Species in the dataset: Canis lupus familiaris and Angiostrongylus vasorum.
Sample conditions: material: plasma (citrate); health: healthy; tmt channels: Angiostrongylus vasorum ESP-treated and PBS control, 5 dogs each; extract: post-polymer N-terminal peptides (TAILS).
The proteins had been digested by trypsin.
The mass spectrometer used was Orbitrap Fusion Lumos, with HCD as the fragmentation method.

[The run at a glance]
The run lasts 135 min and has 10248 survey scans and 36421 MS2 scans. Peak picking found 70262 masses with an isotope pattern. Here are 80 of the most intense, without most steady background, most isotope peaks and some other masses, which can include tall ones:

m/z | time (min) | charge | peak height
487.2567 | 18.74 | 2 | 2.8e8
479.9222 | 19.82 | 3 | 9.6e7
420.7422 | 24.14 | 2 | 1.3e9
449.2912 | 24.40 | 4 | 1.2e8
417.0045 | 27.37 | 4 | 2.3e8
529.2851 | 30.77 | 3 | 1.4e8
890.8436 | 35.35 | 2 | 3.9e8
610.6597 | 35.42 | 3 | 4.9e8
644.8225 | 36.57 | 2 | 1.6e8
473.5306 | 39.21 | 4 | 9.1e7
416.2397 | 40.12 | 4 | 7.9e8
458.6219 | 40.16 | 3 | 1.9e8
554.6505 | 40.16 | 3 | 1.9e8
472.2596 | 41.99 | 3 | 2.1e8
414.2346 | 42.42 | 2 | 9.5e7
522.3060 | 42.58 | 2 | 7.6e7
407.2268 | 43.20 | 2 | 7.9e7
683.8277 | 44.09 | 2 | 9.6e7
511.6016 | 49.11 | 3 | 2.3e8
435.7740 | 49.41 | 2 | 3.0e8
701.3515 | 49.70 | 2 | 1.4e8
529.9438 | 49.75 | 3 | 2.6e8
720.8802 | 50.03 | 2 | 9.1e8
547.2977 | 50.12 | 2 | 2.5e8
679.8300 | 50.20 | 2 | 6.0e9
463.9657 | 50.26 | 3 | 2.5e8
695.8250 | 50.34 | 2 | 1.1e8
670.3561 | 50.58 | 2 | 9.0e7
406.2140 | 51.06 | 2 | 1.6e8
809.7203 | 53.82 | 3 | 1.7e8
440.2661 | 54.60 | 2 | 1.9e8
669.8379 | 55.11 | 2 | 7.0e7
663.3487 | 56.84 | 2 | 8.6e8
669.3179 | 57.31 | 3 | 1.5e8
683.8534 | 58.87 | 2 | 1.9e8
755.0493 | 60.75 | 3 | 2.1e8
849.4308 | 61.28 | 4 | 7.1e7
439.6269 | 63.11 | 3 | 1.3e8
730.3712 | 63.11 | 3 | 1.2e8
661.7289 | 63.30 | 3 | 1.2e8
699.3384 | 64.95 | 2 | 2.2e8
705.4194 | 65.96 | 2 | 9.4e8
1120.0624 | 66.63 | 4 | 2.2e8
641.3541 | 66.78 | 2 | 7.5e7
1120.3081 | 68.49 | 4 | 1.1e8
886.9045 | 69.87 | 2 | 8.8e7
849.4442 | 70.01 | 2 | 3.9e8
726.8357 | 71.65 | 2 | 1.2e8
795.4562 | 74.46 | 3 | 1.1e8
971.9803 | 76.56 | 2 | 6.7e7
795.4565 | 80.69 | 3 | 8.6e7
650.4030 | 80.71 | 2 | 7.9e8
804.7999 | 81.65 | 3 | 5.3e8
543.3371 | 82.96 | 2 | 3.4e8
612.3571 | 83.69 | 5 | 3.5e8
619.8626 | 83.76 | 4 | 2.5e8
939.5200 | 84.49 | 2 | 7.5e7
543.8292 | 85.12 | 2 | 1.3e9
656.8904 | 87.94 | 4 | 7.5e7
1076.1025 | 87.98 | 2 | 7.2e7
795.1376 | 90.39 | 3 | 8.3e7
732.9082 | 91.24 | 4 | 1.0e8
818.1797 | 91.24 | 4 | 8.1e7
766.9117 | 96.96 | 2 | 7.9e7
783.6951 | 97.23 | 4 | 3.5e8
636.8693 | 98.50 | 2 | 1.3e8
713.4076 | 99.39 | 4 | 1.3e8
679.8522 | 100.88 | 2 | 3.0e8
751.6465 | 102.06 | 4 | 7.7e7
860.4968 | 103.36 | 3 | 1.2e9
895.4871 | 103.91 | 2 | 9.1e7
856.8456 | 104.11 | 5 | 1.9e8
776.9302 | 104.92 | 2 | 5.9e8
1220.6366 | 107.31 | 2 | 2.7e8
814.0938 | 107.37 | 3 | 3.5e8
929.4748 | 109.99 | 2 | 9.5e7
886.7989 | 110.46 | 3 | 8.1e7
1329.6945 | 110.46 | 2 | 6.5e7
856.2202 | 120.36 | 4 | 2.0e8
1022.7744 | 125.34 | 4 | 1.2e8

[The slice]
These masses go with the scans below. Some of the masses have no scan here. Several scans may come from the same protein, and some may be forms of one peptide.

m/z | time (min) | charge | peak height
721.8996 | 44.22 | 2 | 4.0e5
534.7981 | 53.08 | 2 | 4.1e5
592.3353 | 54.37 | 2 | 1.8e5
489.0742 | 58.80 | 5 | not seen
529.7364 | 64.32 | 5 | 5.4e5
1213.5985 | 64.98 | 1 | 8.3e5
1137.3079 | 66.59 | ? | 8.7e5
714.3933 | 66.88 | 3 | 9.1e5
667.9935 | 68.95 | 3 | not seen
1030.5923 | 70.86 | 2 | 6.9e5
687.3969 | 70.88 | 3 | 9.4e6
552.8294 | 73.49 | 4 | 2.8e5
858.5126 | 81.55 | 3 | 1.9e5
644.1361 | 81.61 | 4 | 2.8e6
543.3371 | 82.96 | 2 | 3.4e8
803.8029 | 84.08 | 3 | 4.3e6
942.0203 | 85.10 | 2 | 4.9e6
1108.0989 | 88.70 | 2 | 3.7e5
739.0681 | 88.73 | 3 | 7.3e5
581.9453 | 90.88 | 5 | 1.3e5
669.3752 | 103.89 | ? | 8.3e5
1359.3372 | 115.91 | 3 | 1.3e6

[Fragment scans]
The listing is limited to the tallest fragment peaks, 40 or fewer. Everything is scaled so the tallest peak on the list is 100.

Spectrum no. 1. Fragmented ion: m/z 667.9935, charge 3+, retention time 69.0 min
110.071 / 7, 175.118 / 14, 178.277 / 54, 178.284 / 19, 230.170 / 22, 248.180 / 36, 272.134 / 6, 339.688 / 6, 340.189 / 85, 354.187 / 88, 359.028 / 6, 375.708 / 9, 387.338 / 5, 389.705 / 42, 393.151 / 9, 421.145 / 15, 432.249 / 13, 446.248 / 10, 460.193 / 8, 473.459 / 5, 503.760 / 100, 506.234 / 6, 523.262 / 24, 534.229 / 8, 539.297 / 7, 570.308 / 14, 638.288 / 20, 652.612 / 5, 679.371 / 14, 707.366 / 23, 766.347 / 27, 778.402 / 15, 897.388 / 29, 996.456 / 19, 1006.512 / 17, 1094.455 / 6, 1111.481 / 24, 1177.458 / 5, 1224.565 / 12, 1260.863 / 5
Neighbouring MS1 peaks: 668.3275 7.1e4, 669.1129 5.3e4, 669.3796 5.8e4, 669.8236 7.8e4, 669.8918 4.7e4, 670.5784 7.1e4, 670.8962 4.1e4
Peak labels:
| m/z | ion |
|---|---|
| 175.118 | y1 +R |
| 523.262 | y4 +SFN |
| 638.288 | y5 +D |
| 766.347 | y6 +Q |
| 897.388 | y7 +M |
| 996.456 | y8 +V |
| 1111.481 | y9 +D |
| 1224.565 | y10 +L |
| 570.308 | b3 +[+229.1629]-Q[-17.0265]QT |
| 707.366 | b4 +H |
| 354.187 | b4^2 |
| 778.402 | b5 +A |
| 389.705 | b5^2 |
| 446.248 | b6^2 +L |
| 1006.512 | b7 +D |
| 503.760 | b7^2 |
| 272.134 | y2-NH3 |
| 506.234 | y4-NH3 |
| 1094.455 | y9-NH3 |
| 679.371 | a4 |
| 110.071 | immonium H |
| 230.170 | tag ion |
Best hit: [+229.1629]-Q[-17.0265]QTHALDVMQDSFNR (very low, 35%); [+229.1629]-QQ[-17.0265]THALDVMQDSFNR (very low, 35%)
Same sequence; the site is what is uncertain.

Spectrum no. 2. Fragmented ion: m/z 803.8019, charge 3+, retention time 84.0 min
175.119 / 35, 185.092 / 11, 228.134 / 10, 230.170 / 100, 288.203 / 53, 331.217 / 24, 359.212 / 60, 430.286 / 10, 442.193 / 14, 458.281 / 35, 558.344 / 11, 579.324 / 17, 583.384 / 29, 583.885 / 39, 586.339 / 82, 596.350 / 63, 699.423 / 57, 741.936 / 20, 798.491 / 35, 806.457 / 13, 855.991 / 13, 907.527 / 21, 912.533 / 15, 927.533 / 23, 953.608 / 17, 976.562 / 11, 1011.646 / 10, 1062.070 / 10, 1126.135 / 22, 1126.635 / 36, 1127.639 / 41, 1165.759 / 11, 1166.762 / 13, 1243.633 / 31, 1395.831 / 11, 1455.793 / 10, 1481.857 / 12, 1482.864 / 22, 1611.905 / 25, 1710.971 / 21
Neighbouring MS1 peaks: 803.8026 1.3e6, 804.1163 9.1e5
Peak labels:
| m/z | ion |
|---|---|
| 175.119 | y1 +R |
| 1611.905 | y14 |
| 806.457 | y14^2 |
| 1710.971 | y15 +V |
| 855.991 | y15^2 |
| 912.533 | y16^2 +L |
| 976.562 | y17^2 +Q |
| 359.212 | b1 +[+229.1629]-E |
| 458.281 | b2 +V |
| 586.339 | b3 +Q |
| 699.423 | b4 +L |
| 798.491 | b5 +V |
| 331.217 | a1 |
| 430.286 | a2 |
| 228.134 | internal VQ |
| 230.170 | tag ion |
Best hit: [+229.1629]-EVQLVAQSVQRRLDAAAK[+42.0106]R (fairly high, 90%)

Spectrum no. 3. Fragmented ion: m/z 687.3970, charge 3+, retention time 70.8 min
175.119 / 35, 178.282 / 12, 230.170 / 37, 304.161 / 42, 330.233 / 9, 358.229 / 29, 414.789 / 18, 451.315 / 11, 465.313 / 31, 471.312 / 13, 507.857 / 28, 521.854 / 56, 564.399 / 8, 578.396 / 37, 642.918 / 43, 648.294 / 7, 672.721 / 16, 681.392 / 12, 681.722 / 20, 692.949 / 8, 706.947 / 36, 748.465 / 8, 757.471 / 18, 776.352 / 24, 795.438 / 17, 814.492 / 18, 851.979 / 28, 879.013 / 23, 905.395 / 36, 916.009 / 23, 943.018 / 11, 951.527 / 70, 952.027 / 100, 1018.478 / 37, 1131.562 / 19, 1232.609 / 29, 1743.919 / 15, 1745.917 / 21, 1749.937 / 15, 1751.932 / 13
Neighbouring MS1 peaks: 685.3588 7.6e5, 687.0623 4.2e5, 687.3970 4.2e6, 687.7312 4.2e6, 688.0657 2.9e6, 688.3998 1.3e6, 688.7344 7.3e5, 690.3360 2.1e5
Peak labels:
| m/z | ion |
|---|---|
| 175.119 | y1 +R |
| 304.161 | y2 +E |
| 648.294 | y5 +TNE |
| 776.352 | y6 +Q |
| 905.395 | y7 +E |
| 1018.478 | y8 +I |
| 1131.562 | y9 +L |
| 1232.609 | y10 +T |
| 795.438 | y11^2 +K[+229.1629] |
| 851.979 | y12^2 +I |
| 358.229 | b1 +[+229.1629]-Q |
| 471.312 | b2 +I |
| 414.789 | b3^2 +K[+229.1629] |
| 465.313 | b4^2 +T |
| 521.854 | b5^2 +L |
| 578.396 | b6^2 +I |
| 642.918 | b7^2 +E |
| 706.947 | b8^2 +Q |
| 757.471 | b9^2 +T |
| 814.492 | b10^2 +N |
| 879.013 | b11^2 +E |
| 748.465 | b9-H2O^2 |
| 330.233 | a1 |
| 681.392 | parent-H2O^3 |
| 681.722 | parent-NH3^3 |
| 230.170 | tag ion |
Best hit: [+229.1629]-QIK[+229.1629]TLIEQTNEER (high, 99%)

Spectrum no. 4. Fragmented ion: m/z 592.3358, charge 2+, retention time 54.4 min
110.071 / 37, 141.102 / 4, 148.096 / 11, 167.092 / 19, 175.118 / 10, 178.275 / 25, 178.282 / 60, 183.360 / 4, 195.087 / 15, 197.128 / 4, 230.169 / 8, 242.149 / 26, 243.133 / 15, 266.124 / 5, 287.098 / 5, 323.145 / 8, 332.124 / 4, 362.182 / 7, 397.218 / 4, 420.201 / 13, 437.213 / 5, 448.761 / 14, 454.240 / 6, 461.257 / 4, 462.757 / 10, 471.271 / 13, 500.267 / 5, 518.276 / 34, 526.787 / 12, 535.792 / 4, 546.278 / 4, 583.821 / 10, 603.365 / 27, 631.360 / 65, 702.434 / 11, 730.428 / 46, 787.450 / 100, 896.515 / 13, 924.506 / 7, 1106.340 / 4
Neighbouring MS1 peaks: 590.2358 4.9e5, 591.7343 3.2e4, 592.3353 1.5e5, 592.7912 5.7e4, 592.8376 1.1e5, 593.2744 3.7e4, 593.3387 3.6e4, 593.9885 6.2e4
Peak labels:
| m/z | ion |
|---|---|
| 397.218 | y3 +HQL |
| 454.240 | y4 +G |
| 461.257 | b3 +[+229.1629]-SGS |
| 518.276 | b4 +G |
| 631.360 | b5 +L |
| 730.428 | b6 +V |
| 787.450 | b7 +G |
| 924.506 | b8 +H |
| 462.757 | b8^2 |
| 526.787 | b9^2 +Q |
| 242.149 | y2-H2O |
| 243.133 | y2-NH3 |
| 437.213 | y4-NH3 |
| 500.267 | b4-H2O |
| 603.365 | a5 |
| 702.434 | a6 |
| 896.515 | a8 |
| 583.821 | parent-NH3^2 |
| 167.092 | internal GH-CO |
| 195.087 | internal GH |
| 266.124 | internal HQ |
| 323.145 | internal GHQ |
| 110.071 | immonium H |
| 230.169 | tag ion |
Best hit: [+229.1629]-SGSGLVGHQL (high, 99%)

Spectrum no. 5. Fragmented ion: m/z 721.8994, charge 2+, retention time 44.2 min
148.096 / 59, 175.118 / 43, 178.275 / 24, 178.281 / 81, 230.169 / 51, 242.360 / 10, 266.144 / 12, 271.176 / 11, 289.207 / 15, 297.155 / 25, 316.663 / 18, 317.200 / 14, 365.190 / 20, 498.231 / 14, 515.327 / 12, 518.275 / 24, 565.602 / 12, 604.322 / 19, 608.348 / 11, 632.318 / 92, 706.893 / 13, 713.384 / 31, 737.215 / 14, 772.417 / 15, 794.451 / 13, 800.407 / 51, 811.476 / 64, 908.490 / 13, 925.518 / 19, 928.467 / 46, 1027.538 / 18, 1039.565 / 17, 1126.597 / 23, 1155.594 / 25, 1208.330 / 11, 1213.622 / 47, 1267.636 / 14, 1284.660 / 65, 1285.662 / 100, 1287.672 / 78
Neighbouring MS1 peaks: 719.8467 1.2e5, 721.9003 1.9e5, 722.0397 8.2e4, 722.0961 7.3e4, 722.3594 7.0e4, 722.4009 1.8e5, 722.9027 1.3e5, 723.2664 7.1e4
Peak labels:
| m/z | ion |
|---|---|
| 175.118 | y1 +R |
| 515.327 | y4 +VQL |
| 811.476 | y7 +PAQ |
| 925.518 | y8 +N |
| 1039.565 | y9 +N |
| 1126.597 | y10 +S |
| 317.200 | b1 +[+229.1629]-S |
| 518.275 | b3 +SN |
| 632.318 | b4 +N |
| 800.407 | b6 +PA |
| 928.467 | b7 +Q |
| 1027.538 | b8 +V |
| 1155.594 | b9 +Q |
| 271.176 | y2-NH3 |
| 794.451 | y7-NH3 |
| 908.490 | y8-NH3 |
| 289.207 | a1 |
| 604.322 | a4 |
| 772.417 | a6 |
| 713.384 | parent-NH3^2 |
| 297.155 | internal PAQ |
| 230.169 | tag ion |
Best hit: [+229.1629]-SSNNPAQVQLR (high, 99%)

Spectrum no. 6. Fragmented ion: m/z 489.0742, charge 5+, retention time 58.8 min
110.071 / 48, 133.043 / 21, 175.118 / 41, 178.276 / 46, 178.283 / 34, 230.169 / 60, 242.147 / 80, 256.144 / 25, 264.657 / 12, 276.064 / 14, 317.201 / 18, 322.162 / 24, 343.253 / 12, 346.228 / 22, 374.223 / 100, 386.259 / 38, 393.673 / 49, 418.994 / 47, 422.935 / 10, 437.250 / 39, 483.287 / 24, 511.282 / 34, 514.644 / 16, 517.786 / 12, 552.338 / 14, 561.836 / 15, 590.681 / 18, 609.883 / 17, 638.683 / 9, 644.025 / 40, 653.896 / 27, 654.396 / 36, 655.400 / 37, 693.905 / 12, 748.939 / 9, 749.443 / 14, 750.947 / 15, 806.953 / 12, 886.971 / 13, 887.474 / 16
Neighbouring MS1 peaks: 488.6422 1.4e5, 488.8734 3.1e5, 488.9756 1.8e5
Peak labels:
| m/z | ion |
|---|---|
| 175.118 | y1 +R |
| 437.250 | y3 +YV |
| 422.935 | y6^3 +K[+229.1629]K[+229.1629]D |
| 514.644 | y8^3 +FQ |
| 552.338 | y9^3 +L |
| 590.681 | y10^3 +D |
| 644.025 | y11^3 +C[+57.0215] |
| 317.201 | b1 +[+229.1629]-S |
| 374.223 | b2 +G |
| 511.282 | b3 +H |
| 256.144 | b3^2 |
| 393.673 | b5^2 +C[+57.0215]D |
| 346.228 | a2 |
| 483.287 | a3 |
| 276.064 | internal C[+57.0215]D |
| 110.071 | immonium H |
| 133.043 | immonium C(cam) |
| 230.169 | tag ion |
Best hit: [+229.1629]-SGHC[+57.0215]DLFQK[+229.1629]K[+229.1629]DYVR selected as M+1 (high, 99%)

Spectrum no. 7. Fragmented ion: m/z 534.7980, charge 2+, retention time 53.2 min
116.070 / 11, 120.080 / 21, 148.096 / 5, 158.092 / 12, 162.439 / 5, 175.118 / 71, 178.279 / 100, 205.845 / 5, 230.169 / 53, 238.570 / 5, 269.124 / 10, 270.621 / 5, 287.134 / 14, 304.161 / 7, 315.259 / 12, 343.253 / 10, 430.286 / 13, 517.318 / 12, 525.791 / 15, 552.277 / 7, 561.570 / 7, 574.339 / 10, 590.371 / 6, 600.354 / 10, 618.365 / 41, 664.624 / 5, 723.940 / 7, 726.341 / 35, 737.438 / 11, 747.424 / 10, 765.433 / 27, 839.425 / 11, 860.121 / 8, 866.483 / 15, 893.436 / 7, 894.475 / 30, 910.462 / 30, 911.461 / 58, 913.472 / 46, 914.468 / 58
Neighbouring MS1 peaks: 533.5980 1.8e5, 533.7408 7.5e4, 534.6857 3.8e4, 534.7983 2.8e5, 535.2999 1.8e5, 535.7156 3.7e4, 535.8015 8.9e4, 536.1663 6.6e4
Peak labels:
| m/z | ion |
|---|---|
| 175.118 | y1 +R |
| 304.161 | y2 +E |
| 552.277 | y4 +TF |
| 726.341 | y6 +SS |
| 343.253 | b1 +[+229.1629]-I |
| 430.286 | b2 +S |
| 517.318 | b3 +S |
| 618.365 | b4 +T |
| 765.433 | b5 +F |
| 894.475 | b6 +E |
| 158.092 | y1-NH3 |
| 287.134 | y2-NH3 |
| 600.354 | b4-H2O |
| 747.424 | b5-H2O |
| 315.259 | a1 |
| 590.371 | a4 |
| 737.438 | a5 |
| 866.483 | a6 |
| 525.791 | parent-H2O^2 |
| 120.080 | immonium F |
| 230.169 | tag ion |
Best hit: [+229.1629]-ISSTFER (high, 99%)

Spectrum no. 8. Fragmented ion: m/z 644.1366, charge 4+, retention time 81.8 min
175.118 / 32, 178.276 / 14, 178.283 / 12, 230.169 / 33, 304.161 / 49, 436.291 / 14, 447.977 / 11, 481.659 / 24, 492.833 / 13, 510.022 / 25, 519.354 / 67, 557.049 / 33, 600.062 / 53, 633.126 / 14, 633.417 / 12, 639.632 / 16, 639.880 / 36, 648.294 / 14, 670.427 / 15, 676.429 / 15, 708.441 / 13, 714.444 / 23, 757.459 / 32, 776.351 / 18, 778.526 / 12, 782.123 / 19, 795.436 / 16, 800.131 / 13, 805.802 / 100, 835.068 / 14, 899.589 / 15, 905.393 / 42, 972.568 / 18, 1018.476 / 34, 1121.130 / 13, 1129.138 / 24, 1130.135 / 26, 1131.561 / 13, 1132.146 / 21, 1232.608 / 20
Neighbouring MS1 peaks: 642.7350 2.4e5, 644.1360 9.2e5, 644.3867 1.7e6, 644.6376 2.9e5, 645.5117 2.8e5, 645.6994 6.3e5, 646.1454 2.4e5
Compared with scan 3, the neutral mass is about 513.35 Da heavier. Recurring here: scan 3's y2, y5, y6, y7, y8, y9, y10 and y11^2. Shifted by that mass, divided by the ion's charge: scan 3's b5^2 to 778.526 (b8^2 here), b6^2 to 835.068 (b9^2 here), b7^2 to 899.589 (b10^2 here).
Peak labels:
| m/z | ion |
|---|---|
| 175.118 | y1 +R |
| 304.161 | y2 +E |
| 648.294 | y5 +TNE |
| 776.351 | y6 +Q |
| 905.393 | y7 +E |
| 1018.476 | y8 +I |
| 1131.561 | y9 +L |
| 1232.608 | y10 +T |
| 795.436 | y11^2 +K[+229.1629] |
| 436.291 | b4^2 |
| 492.833 | b5^2 +I |
| 447.977 | b6^3 +K[+229.1629] |
| 481.659 | b7^3 +T |
| 778.526 | b8^2 +L |
| 519.354 | b8^3 |
| 835.068 | b9^2 +I |
| 557.049 | b9^3 |
| 899.589 | b10^2 +E |
| 600.062 | b10^3 |
| 676.429 | b12^3 +QT |
| 714.444 | b13^3 +N |
| 757.459 | b14^3 +E |
| 639.632 | parent-H2O^4 |
| 639.880 | parent-NH3^4 |
| 230.169 | tag ion |
Best hit: [+229.1629]-GVK[+229.1629]QIK[+229.1629]TLIEQTNEER (high, 99%)

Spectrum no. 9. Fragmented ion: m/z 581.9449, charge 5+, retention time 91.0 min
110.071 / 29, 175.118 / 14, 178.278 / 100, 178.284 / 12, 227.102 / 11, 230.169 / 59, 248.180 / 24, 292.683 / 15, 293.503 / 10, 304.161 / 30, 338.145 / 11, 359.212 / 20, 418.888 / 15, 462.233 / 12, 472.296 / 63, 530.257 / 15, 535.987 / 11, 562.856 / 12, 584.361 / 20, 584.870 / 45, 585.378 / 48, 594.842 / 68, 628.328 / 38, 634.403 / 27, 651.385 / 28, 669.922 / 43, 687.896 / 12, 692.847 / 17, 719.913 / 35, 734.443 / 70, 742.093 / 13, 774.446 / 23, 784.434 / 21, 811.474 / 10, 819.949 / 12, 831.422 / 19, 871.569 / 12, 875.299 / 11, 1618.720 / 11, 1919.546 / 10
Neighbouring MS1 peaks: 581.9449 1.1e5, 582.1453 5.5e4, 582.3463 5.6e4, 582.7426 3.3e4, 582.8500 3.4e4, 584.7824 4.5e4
Peak labels:
| m/z | ion |
|---|---|
| 175.118 | y1 +R |
| 304.161 | y2 +E |
| 530.257 | y4 +PE |
| 831.422 | y7 +SIT |
| 594.842 | y8^2 +K[+229.1629] |
| 651.385 | y9^2 +L |
| 719.913 | y10^2 +H |
| 784.434 | y11^2 +E |
| 819.949 | y12^2 +A |
| 742.093 | y15^3 +EK[+229.1629]V |
| 774.446 | y16^3 +P |
| 359.212 | b1 +[+229.1629]-E |
| 472.296 | b2 +I |
| 585.378 | b3 +I |
| 811.474 | b5 +PE |
| 584.870 | b6^2 +K[+229.1629] |
| 634.403 | b7^2 +V |
| 669.922 | b8^2 +A |
| 734.443 | b9^2 +E |
| 227.102 | internal PE |
| 338.145 | internal AEH |
| 584.361 | internal PEK[+229.1629] |
| 110.071 | immonium H |
| 230.169 | tag ion |
Best hit: [+229.1629]-EIIPEK[+229.1629]VAEHLK[+229.1629]SITPEER (high, 99%)

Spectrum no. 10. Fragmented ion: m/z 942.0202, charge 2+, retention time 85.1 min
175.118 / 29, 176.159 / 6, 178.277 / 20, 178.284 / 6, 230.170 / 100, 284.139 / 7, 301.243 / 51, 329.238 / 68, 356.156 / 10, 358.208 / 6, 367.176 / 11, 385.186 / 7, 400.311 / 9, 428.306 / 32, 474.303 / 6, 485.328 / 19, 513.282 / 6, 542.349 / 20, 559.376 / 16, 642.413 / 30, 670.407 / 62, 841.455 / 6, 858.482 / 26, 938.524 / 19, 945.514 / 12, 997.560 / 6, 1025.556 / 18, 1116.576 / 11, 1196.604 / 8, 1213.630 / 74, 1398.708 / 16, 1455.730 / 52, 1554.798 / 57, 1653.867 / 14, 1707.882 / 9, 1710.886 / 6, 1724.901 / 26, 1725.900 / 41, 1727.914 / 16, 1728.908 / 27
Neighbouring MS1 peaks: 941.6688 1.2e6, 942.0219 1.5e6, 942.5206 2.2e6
Peak labels:
| m/z | ion |
|---|---|
| 175.118 | y1 +R |
| 474.303 | y4 +VSL |
| 858.482 | y7 +PWT |
| 945.514 | y8 +S |
| 1116.576 | y10 +GN |
| 1213.630 | y11 +P |
| 1398.708 | y13 +GQ |
| 1455.730 | y14 +G |
| 1554.798 | y15 +V |
| 329.238 | b1 +[+229.1629]-V |
| 428.306 | b2 +V |
| 485.328 | b3 +G |
| 542.349 | b4 +G |
| 670.407 | b5 +Q |
| 938.524 | b8 +PGN |
| 1025.556 | b9 +S |
| 358.208 | y3-NH3 |
| 841.455 | y7-NH3 |
| 1196.604 | y11-NH3 |
| 301.243 | a1 |
| 400.311 | a2 |
| 642.413 | a5 |
| 997.560 | a9 |
| 284.139 | internal PW |
| 356.156 | internal PGNS |
| 367.176 | internal PWT-H2O |
| 385.186 | internal PWT |
| 230.170 | tag ion |
Best hit: [+229.1629]-VVGGQPGNSPWTVSLR (high, 99%)

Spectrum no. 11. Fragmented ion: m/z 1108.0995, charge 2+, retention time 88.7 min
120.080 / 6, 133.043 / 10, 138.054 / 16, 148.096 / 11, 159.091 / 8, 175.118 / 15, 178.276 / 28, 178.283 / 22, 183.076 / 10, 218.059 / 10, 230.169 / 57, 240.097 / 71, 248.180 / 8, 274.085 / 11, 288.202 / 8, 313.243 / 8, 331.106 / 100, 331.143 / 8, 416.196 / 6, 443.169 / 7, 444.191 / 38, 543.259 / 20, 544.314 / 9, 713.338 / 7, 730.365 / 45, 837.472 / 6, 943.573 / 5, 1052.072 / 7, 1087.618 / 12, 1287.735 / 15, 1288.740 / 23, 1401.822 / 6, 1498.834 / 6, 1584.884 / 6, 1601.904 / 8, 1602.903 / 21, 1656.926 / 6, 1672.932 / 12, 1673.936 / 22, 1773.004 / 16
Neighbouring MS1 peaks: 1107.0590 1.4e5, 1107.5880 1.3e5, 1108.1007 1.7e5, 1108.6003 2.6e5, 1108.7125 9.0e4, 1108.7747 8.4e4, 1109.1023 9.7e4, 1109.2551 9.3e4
Peak labels:
| m/z | ion |
|---|---|
| 175.118 | y1 +R |
| 288.202 | y2 +L |
| 730.365 | y6 |
| 1087.618 | y7 +K[+229.1629] |
| 1287.735 | y9 +SL |
| 1601.904 | y12 +SNL |
| 1672.932 | y13 +A |
| 274.085 | b2 +[+42.0106]-AC[+57.0215] |
| 331.106 | b3 +G |
| 444.191 | b4 +L |
| 543.259 | b5 +V |
| 713.338 | y6-NH3 |
| 416.196 | a4 |
| 218.059 | internal C[+57.0215]G |
| 331.143 | internal C[+57.0215]GL |
| 443.169 | internal PGQC[+57.0215] |
| 133.043 | immonium C(cam) |
| 230.169 | tag ion |
| 1288.740 | y9 iso1 |
| 1673.936 | y13 iso1 |
Best hit: [+42.0106]-AC[+57.0215]GLVASNLSLK[+229.1629]PGQC[+57.0215]LR (high, 99%)

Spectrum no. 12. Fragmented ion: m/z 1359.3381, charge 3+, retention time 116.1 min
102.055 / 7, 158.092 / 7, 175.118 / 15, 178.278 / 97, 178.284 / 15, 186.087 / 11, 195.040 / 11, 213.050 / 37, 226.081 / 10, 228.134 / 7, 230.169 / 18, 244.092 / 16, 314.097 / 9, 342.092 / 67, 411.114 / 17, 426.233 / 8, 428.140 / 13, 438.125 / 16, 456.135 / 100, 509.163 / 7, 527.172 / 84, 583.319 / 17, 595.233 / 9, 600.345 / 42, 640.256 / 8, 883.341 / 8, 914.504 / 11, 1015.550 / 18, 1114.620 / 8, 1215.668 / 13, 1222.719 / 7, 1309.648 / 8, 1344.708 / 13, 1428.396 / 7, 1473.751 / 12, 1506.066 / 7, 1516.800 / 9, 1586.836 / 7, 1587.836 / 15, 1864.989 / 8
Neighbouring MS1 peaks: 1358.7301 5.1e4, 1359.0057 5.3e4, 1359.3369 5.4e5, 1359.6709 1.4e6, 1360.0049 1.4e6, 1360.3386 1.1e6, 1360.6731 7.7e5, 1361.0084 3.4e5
Peak labels: nothing assigned
Best hit: no confident match

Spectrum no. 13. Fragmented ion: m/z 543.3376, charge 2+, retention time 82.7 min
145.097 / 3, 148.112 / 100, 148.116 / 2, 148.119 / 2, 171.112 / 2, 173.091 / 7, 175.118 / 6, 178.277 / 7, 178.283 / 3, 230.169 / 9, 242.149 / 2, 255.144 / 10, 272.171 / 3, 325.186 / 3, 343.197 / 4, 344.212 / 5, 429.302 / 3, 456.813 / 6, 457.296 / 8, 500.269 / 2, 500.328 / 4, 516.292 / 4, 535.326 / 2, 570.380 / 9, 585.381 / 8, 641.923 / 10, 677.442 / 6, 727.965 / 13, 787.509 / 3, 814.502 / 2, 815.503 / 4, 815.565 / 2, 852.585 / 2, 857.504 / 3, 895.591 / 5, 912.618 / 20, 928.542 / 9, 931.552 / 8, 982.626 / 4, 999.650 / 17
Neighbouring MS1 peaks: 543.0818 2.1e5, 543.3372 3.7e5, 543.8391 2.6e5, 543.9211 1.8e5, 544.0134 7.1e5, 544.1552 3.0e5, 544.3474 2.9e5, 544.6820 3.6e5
Peak labels:
| m/z | ion |
|---|---|
| 175.118 | y1 +R |
| 272.171 | y2 +P |
| 516.292 | y4 +PF |
| 344.212 | b1 +[+229.1629]-N |
| 457.296 | b2 +I |
| 570.380 | b3 +I |
| 814.502 | b5 +PF |
| 255.144 | y2-NH3 |
| 429.302 | a2 |
| 230.169 | tag ion |
Best hit: [+229.1629]-NIIPFPR (high, 98%)

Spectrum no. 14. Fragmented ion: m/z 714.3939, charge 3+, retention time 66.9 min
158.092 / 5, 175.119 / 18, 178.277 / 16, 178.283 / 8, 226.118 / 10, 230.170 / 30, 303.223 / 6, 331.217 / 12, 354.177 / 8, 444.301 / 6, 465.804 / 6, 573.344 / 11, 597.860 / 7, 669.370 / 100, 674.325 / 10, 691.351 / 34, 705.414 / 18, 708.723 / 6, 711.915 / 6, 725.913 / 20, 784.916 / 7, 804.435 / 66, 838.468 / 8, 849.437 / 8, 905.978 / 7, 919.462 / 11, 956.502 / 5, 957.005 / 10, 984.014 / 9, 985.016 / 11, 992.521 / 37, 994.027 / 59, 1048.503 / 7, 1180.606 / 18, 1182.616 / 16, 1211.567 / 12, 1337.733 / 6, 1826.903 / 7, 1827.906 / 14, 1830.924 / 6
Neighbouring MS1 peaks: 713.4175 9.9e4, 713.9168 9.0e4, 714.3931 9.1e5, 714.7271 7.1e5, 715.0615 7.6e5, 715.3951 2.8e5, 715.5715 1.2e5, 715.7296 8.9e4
Peak labels:
| m/z | ion |
|---|---|
| 175.119 | y1 +R |
| 691.351 | y5 |
| 804.435 | y6 +I |
| 919.462 | y7 +D |
| 1048.503 | y8 +E |
| 1211.567 | y9 +Y |
| 784.916 | y10^2 +K[+229.1629] |
| 849.437 | y11^2 +E |
| 905.978 | y12^2 +I |
| 331.217 | b1 +[+229.1629]-T |
| 444.301 | b2 +I |
| 573.344 | b3 +E |
| 465.804 | b4^2 +K[+229.1629] |
| 1337.733 | b7 +YED |
| 669.370 | b7^2 |
| 725.913 | b8^2 +I |
| 838.468 | b10^2 +PQ |
| 158.092 | y1-NH3 |
| 674.325 | y5-NH3 |
| 303.223 | a1 |
| 708.723 | parent-NH3^3 |
| 226.118 | internal PQ |
| 354.177 | internal PQQ |
| 230.170 | tag ion |
Best hit: [+229.1629]-TIEK[+229.1629]YEDIPQQYR (high, 99%)

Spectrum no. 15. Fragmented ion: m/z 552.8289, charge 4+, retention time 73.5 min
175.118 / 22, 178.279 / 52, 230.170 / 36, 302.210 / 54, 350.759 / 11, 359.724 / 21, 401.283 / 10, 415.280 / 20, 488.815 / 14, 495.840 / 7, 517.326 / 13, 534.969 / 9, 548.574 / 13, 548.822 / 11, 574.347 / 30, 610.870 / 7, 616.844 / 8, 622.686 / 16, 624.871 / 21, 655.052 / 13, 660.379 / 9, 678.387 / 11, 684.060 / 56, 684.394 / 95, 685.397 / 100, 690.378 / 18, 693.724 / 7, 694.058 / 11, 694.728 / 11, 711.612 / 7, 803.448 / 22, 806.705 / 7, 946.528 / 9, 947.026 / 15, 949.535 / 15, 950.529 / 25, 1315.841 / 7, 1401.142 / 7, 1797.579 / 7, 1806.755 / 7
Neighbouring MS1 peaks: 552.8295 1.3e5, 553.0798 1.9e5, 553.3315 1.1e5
Peak labels:
| m/z | ion |
|---|---|
| 175.118 | y1 +R |
| 302.210 | y3^2 +K[+229.1629]A |
| 359.724 | y4^2 +D |
| 616.844 | y9^2 |
| 690.378 | y10^2 +F |
| 622.686 | y12^3 +K[+229.1629]E |
| 350.759 | b2^2 +[+229.1629]-LK[+229.1629] |
| 415.280 | b3^2 +E |
| 488.815 | b4^2 +F |
| 517.326 | b5^2 +G |
| 574.347 | b6^2 +N |
| 624.871 | b7^2 +T |
| 803.448 | b10^2 +LED |
| 655.052 | b11^3 +K[+229.1629] |
| 548.574 | parent-NH3^4 |
| 230.170 | tag ion |
| 548.822 | parent-NH3^4 iso1 |
Best hit: [+229.1629]-LK[+229.1629]EFGNTLEDK[+229.1629]AR (high, 99%)

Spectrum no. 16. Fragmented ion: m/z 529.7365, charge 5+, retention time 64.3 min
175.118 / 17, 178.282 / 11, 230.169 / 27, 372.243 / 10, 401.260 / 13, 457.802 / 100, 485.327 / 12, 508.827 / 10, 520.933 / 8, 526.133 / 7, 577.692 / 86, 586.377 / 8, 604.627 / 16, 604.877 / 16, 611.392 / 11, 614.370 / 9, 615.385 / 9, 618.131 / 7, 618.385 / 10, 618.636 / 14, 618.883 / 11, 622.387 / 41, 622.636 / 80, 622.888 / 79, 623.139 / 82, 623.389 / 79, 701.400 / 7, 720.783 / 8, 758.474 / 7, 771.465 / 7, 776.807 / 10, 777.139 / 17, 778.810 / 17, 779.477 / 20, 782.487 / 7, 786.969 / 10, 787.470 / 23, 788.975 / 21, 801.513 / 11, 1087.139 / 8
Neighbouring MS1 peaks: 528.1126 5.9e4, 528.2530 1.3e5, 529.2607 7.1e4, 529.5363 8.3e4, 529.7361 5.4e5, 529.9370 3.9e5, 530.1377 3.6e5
Peak labels:
| m/z | ion |
|---|---|
| 175.118 | y1 +R |
| 801.513 | y5 |
| 401.260 | y5^2 |
| 457.802 | y6^2 +I |
| 720.783 | y13^3 |
| 758.474 | y14^3 +I |
| 372.243 | b2 +[+229.1629]-AA |
| 485.327 | b3 +I |
| 614.370 | b4 +E |
| 701.400 | b5 +S |
| 586.377 | b7^2 +IK[+229.1629] |
| 577.692 | b10^3 +K[+229.1629]SD |
| 615.385 | b11^3 +I |
| 526.133 | parent-H2O^5 |
| 230.169 | tag ion |
Best hit: [+229.1629]-AAIESIK[+229.1629]K[+229.1629]SDIPAK[+229.1629]TR (high, 99%)

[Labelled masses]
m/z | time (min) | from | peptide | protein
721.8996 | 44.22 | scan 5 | [+229.1629]-SSNNPAQVQLR | CLU
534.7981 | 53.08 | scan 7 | [+229.1629]-ISSTFER | APOC1
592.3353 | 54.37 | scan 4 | [+229.1629]-SGSGLVGHQL | CLU
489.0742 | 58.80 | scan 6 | [+229.1629]-SGHC[+57.0215]DLFQK[+229.1629]K[+229.1629]DYVR selected as M+1 | MST1
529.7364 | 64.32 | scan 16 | [+229.1629]-AAIESIK[+229.1629]K[+229.1629]SDIPAK[+229.1629]TR | APOC1
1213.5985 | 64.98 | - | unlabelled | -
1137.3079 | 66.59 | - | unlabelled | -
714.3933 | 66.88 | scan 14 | [+229.1629]-TIEK[+229.1629]YEDIPQQYR | Fatty-acid and retinol-binding protein 1 (A0A0K0DR15)
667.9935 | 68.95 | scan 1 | [+229.1629]-Q[-17.0265]QTHALDVMQDSFNR (only a guess) | CLU, if the peptide is right
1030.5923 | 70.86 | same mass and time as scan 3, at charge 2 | [+229.1629]-QIK[+229.1629]TLIEQTNEER | CLU
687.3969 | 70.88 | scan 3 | [+229.1629]-QIK[+229.1629]TLIEQTNEER | CLU
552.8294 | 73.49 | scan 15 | [+229.1629]-LK[+229.1629]EFGNTLEDK[+229.1629]AR | APOC1
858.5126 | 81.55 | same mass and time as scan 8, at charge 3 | [+229.1629]-GVK[+229.1629]QIK[+229.1629]TLIEQTNEER | CLU
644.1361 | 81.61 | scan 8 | [+229.1629]-GVK[+229.1629]QIK[+229.1629]TLIEQTNEER | CLU
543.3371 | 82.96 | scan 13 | [+229.1629]-NIIPFPR | CLU
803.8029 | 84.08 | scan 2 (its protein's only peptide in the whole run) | [+229.1629]-EVQLVAQSVQRRLDAAAK[+42.0106]R | C2H2-type domain-containing protein (A0A0R3PXT9) (rests on one peptide)
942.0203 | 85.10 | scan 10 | [+229.1629]-VVGGQPGNSPWTVSLR | MST1
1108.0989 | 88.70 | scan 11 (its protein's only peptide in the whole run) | [+42.0106]-AC[+57.0215]GLVASNLSLK[+229.1629]PGQC[+57.0215]LR | Galectin (A0A8C0QJS6) (rests on one peptide)
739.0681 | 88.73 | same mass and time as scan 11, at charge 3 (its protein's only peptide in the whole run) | [+42.0106]-AC[+57.0215]GLVASNLSLK[+229.1629]PGQC[+57.0215]LR | Galectin (A0A8C0QJS6) (rests on one peptide)
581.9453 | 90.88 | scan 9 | [+229.1629]-EIIPEK[+229.1629]VAEHLK[+229.1629]SITPEER | Fatty-acid and retinol-binding protein 1 (A0A0K0DR15)
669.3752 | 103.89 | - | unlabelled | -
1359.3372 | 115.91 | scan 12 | unlabelled | -

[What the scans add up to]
- Scans 3, 4, 5, 8 and 13: 5 peptides of Clusterin (CLU, P25473, Canis lupus). These scans cover residues 52-67, 131-140, 227-233 and 310-320 of its 445 residues. Scan 1 may belong here too.
- Scans 6 and 10: 2 peptides of Hepatocyte growth factor-like protein (MST1, A0A8C0T252, Canis lupus). These scans cover residues 109-122 and 498-513 of its 725 residues.
- Scans 7, 15 and 16: 3 peptides of Apolipoprotein C-I (APOC1, P56595, Canis lupus). These scans cover residues 30-36 and 41-69 of its 88 residues.
- Scans 9 and 14: 2 peptides of Fatty-acid and retinol-binding protein 1 (A0A0K0DR15, Angiostrongylus cantonensis). These scans cover residues 20-51 of its 180 residues.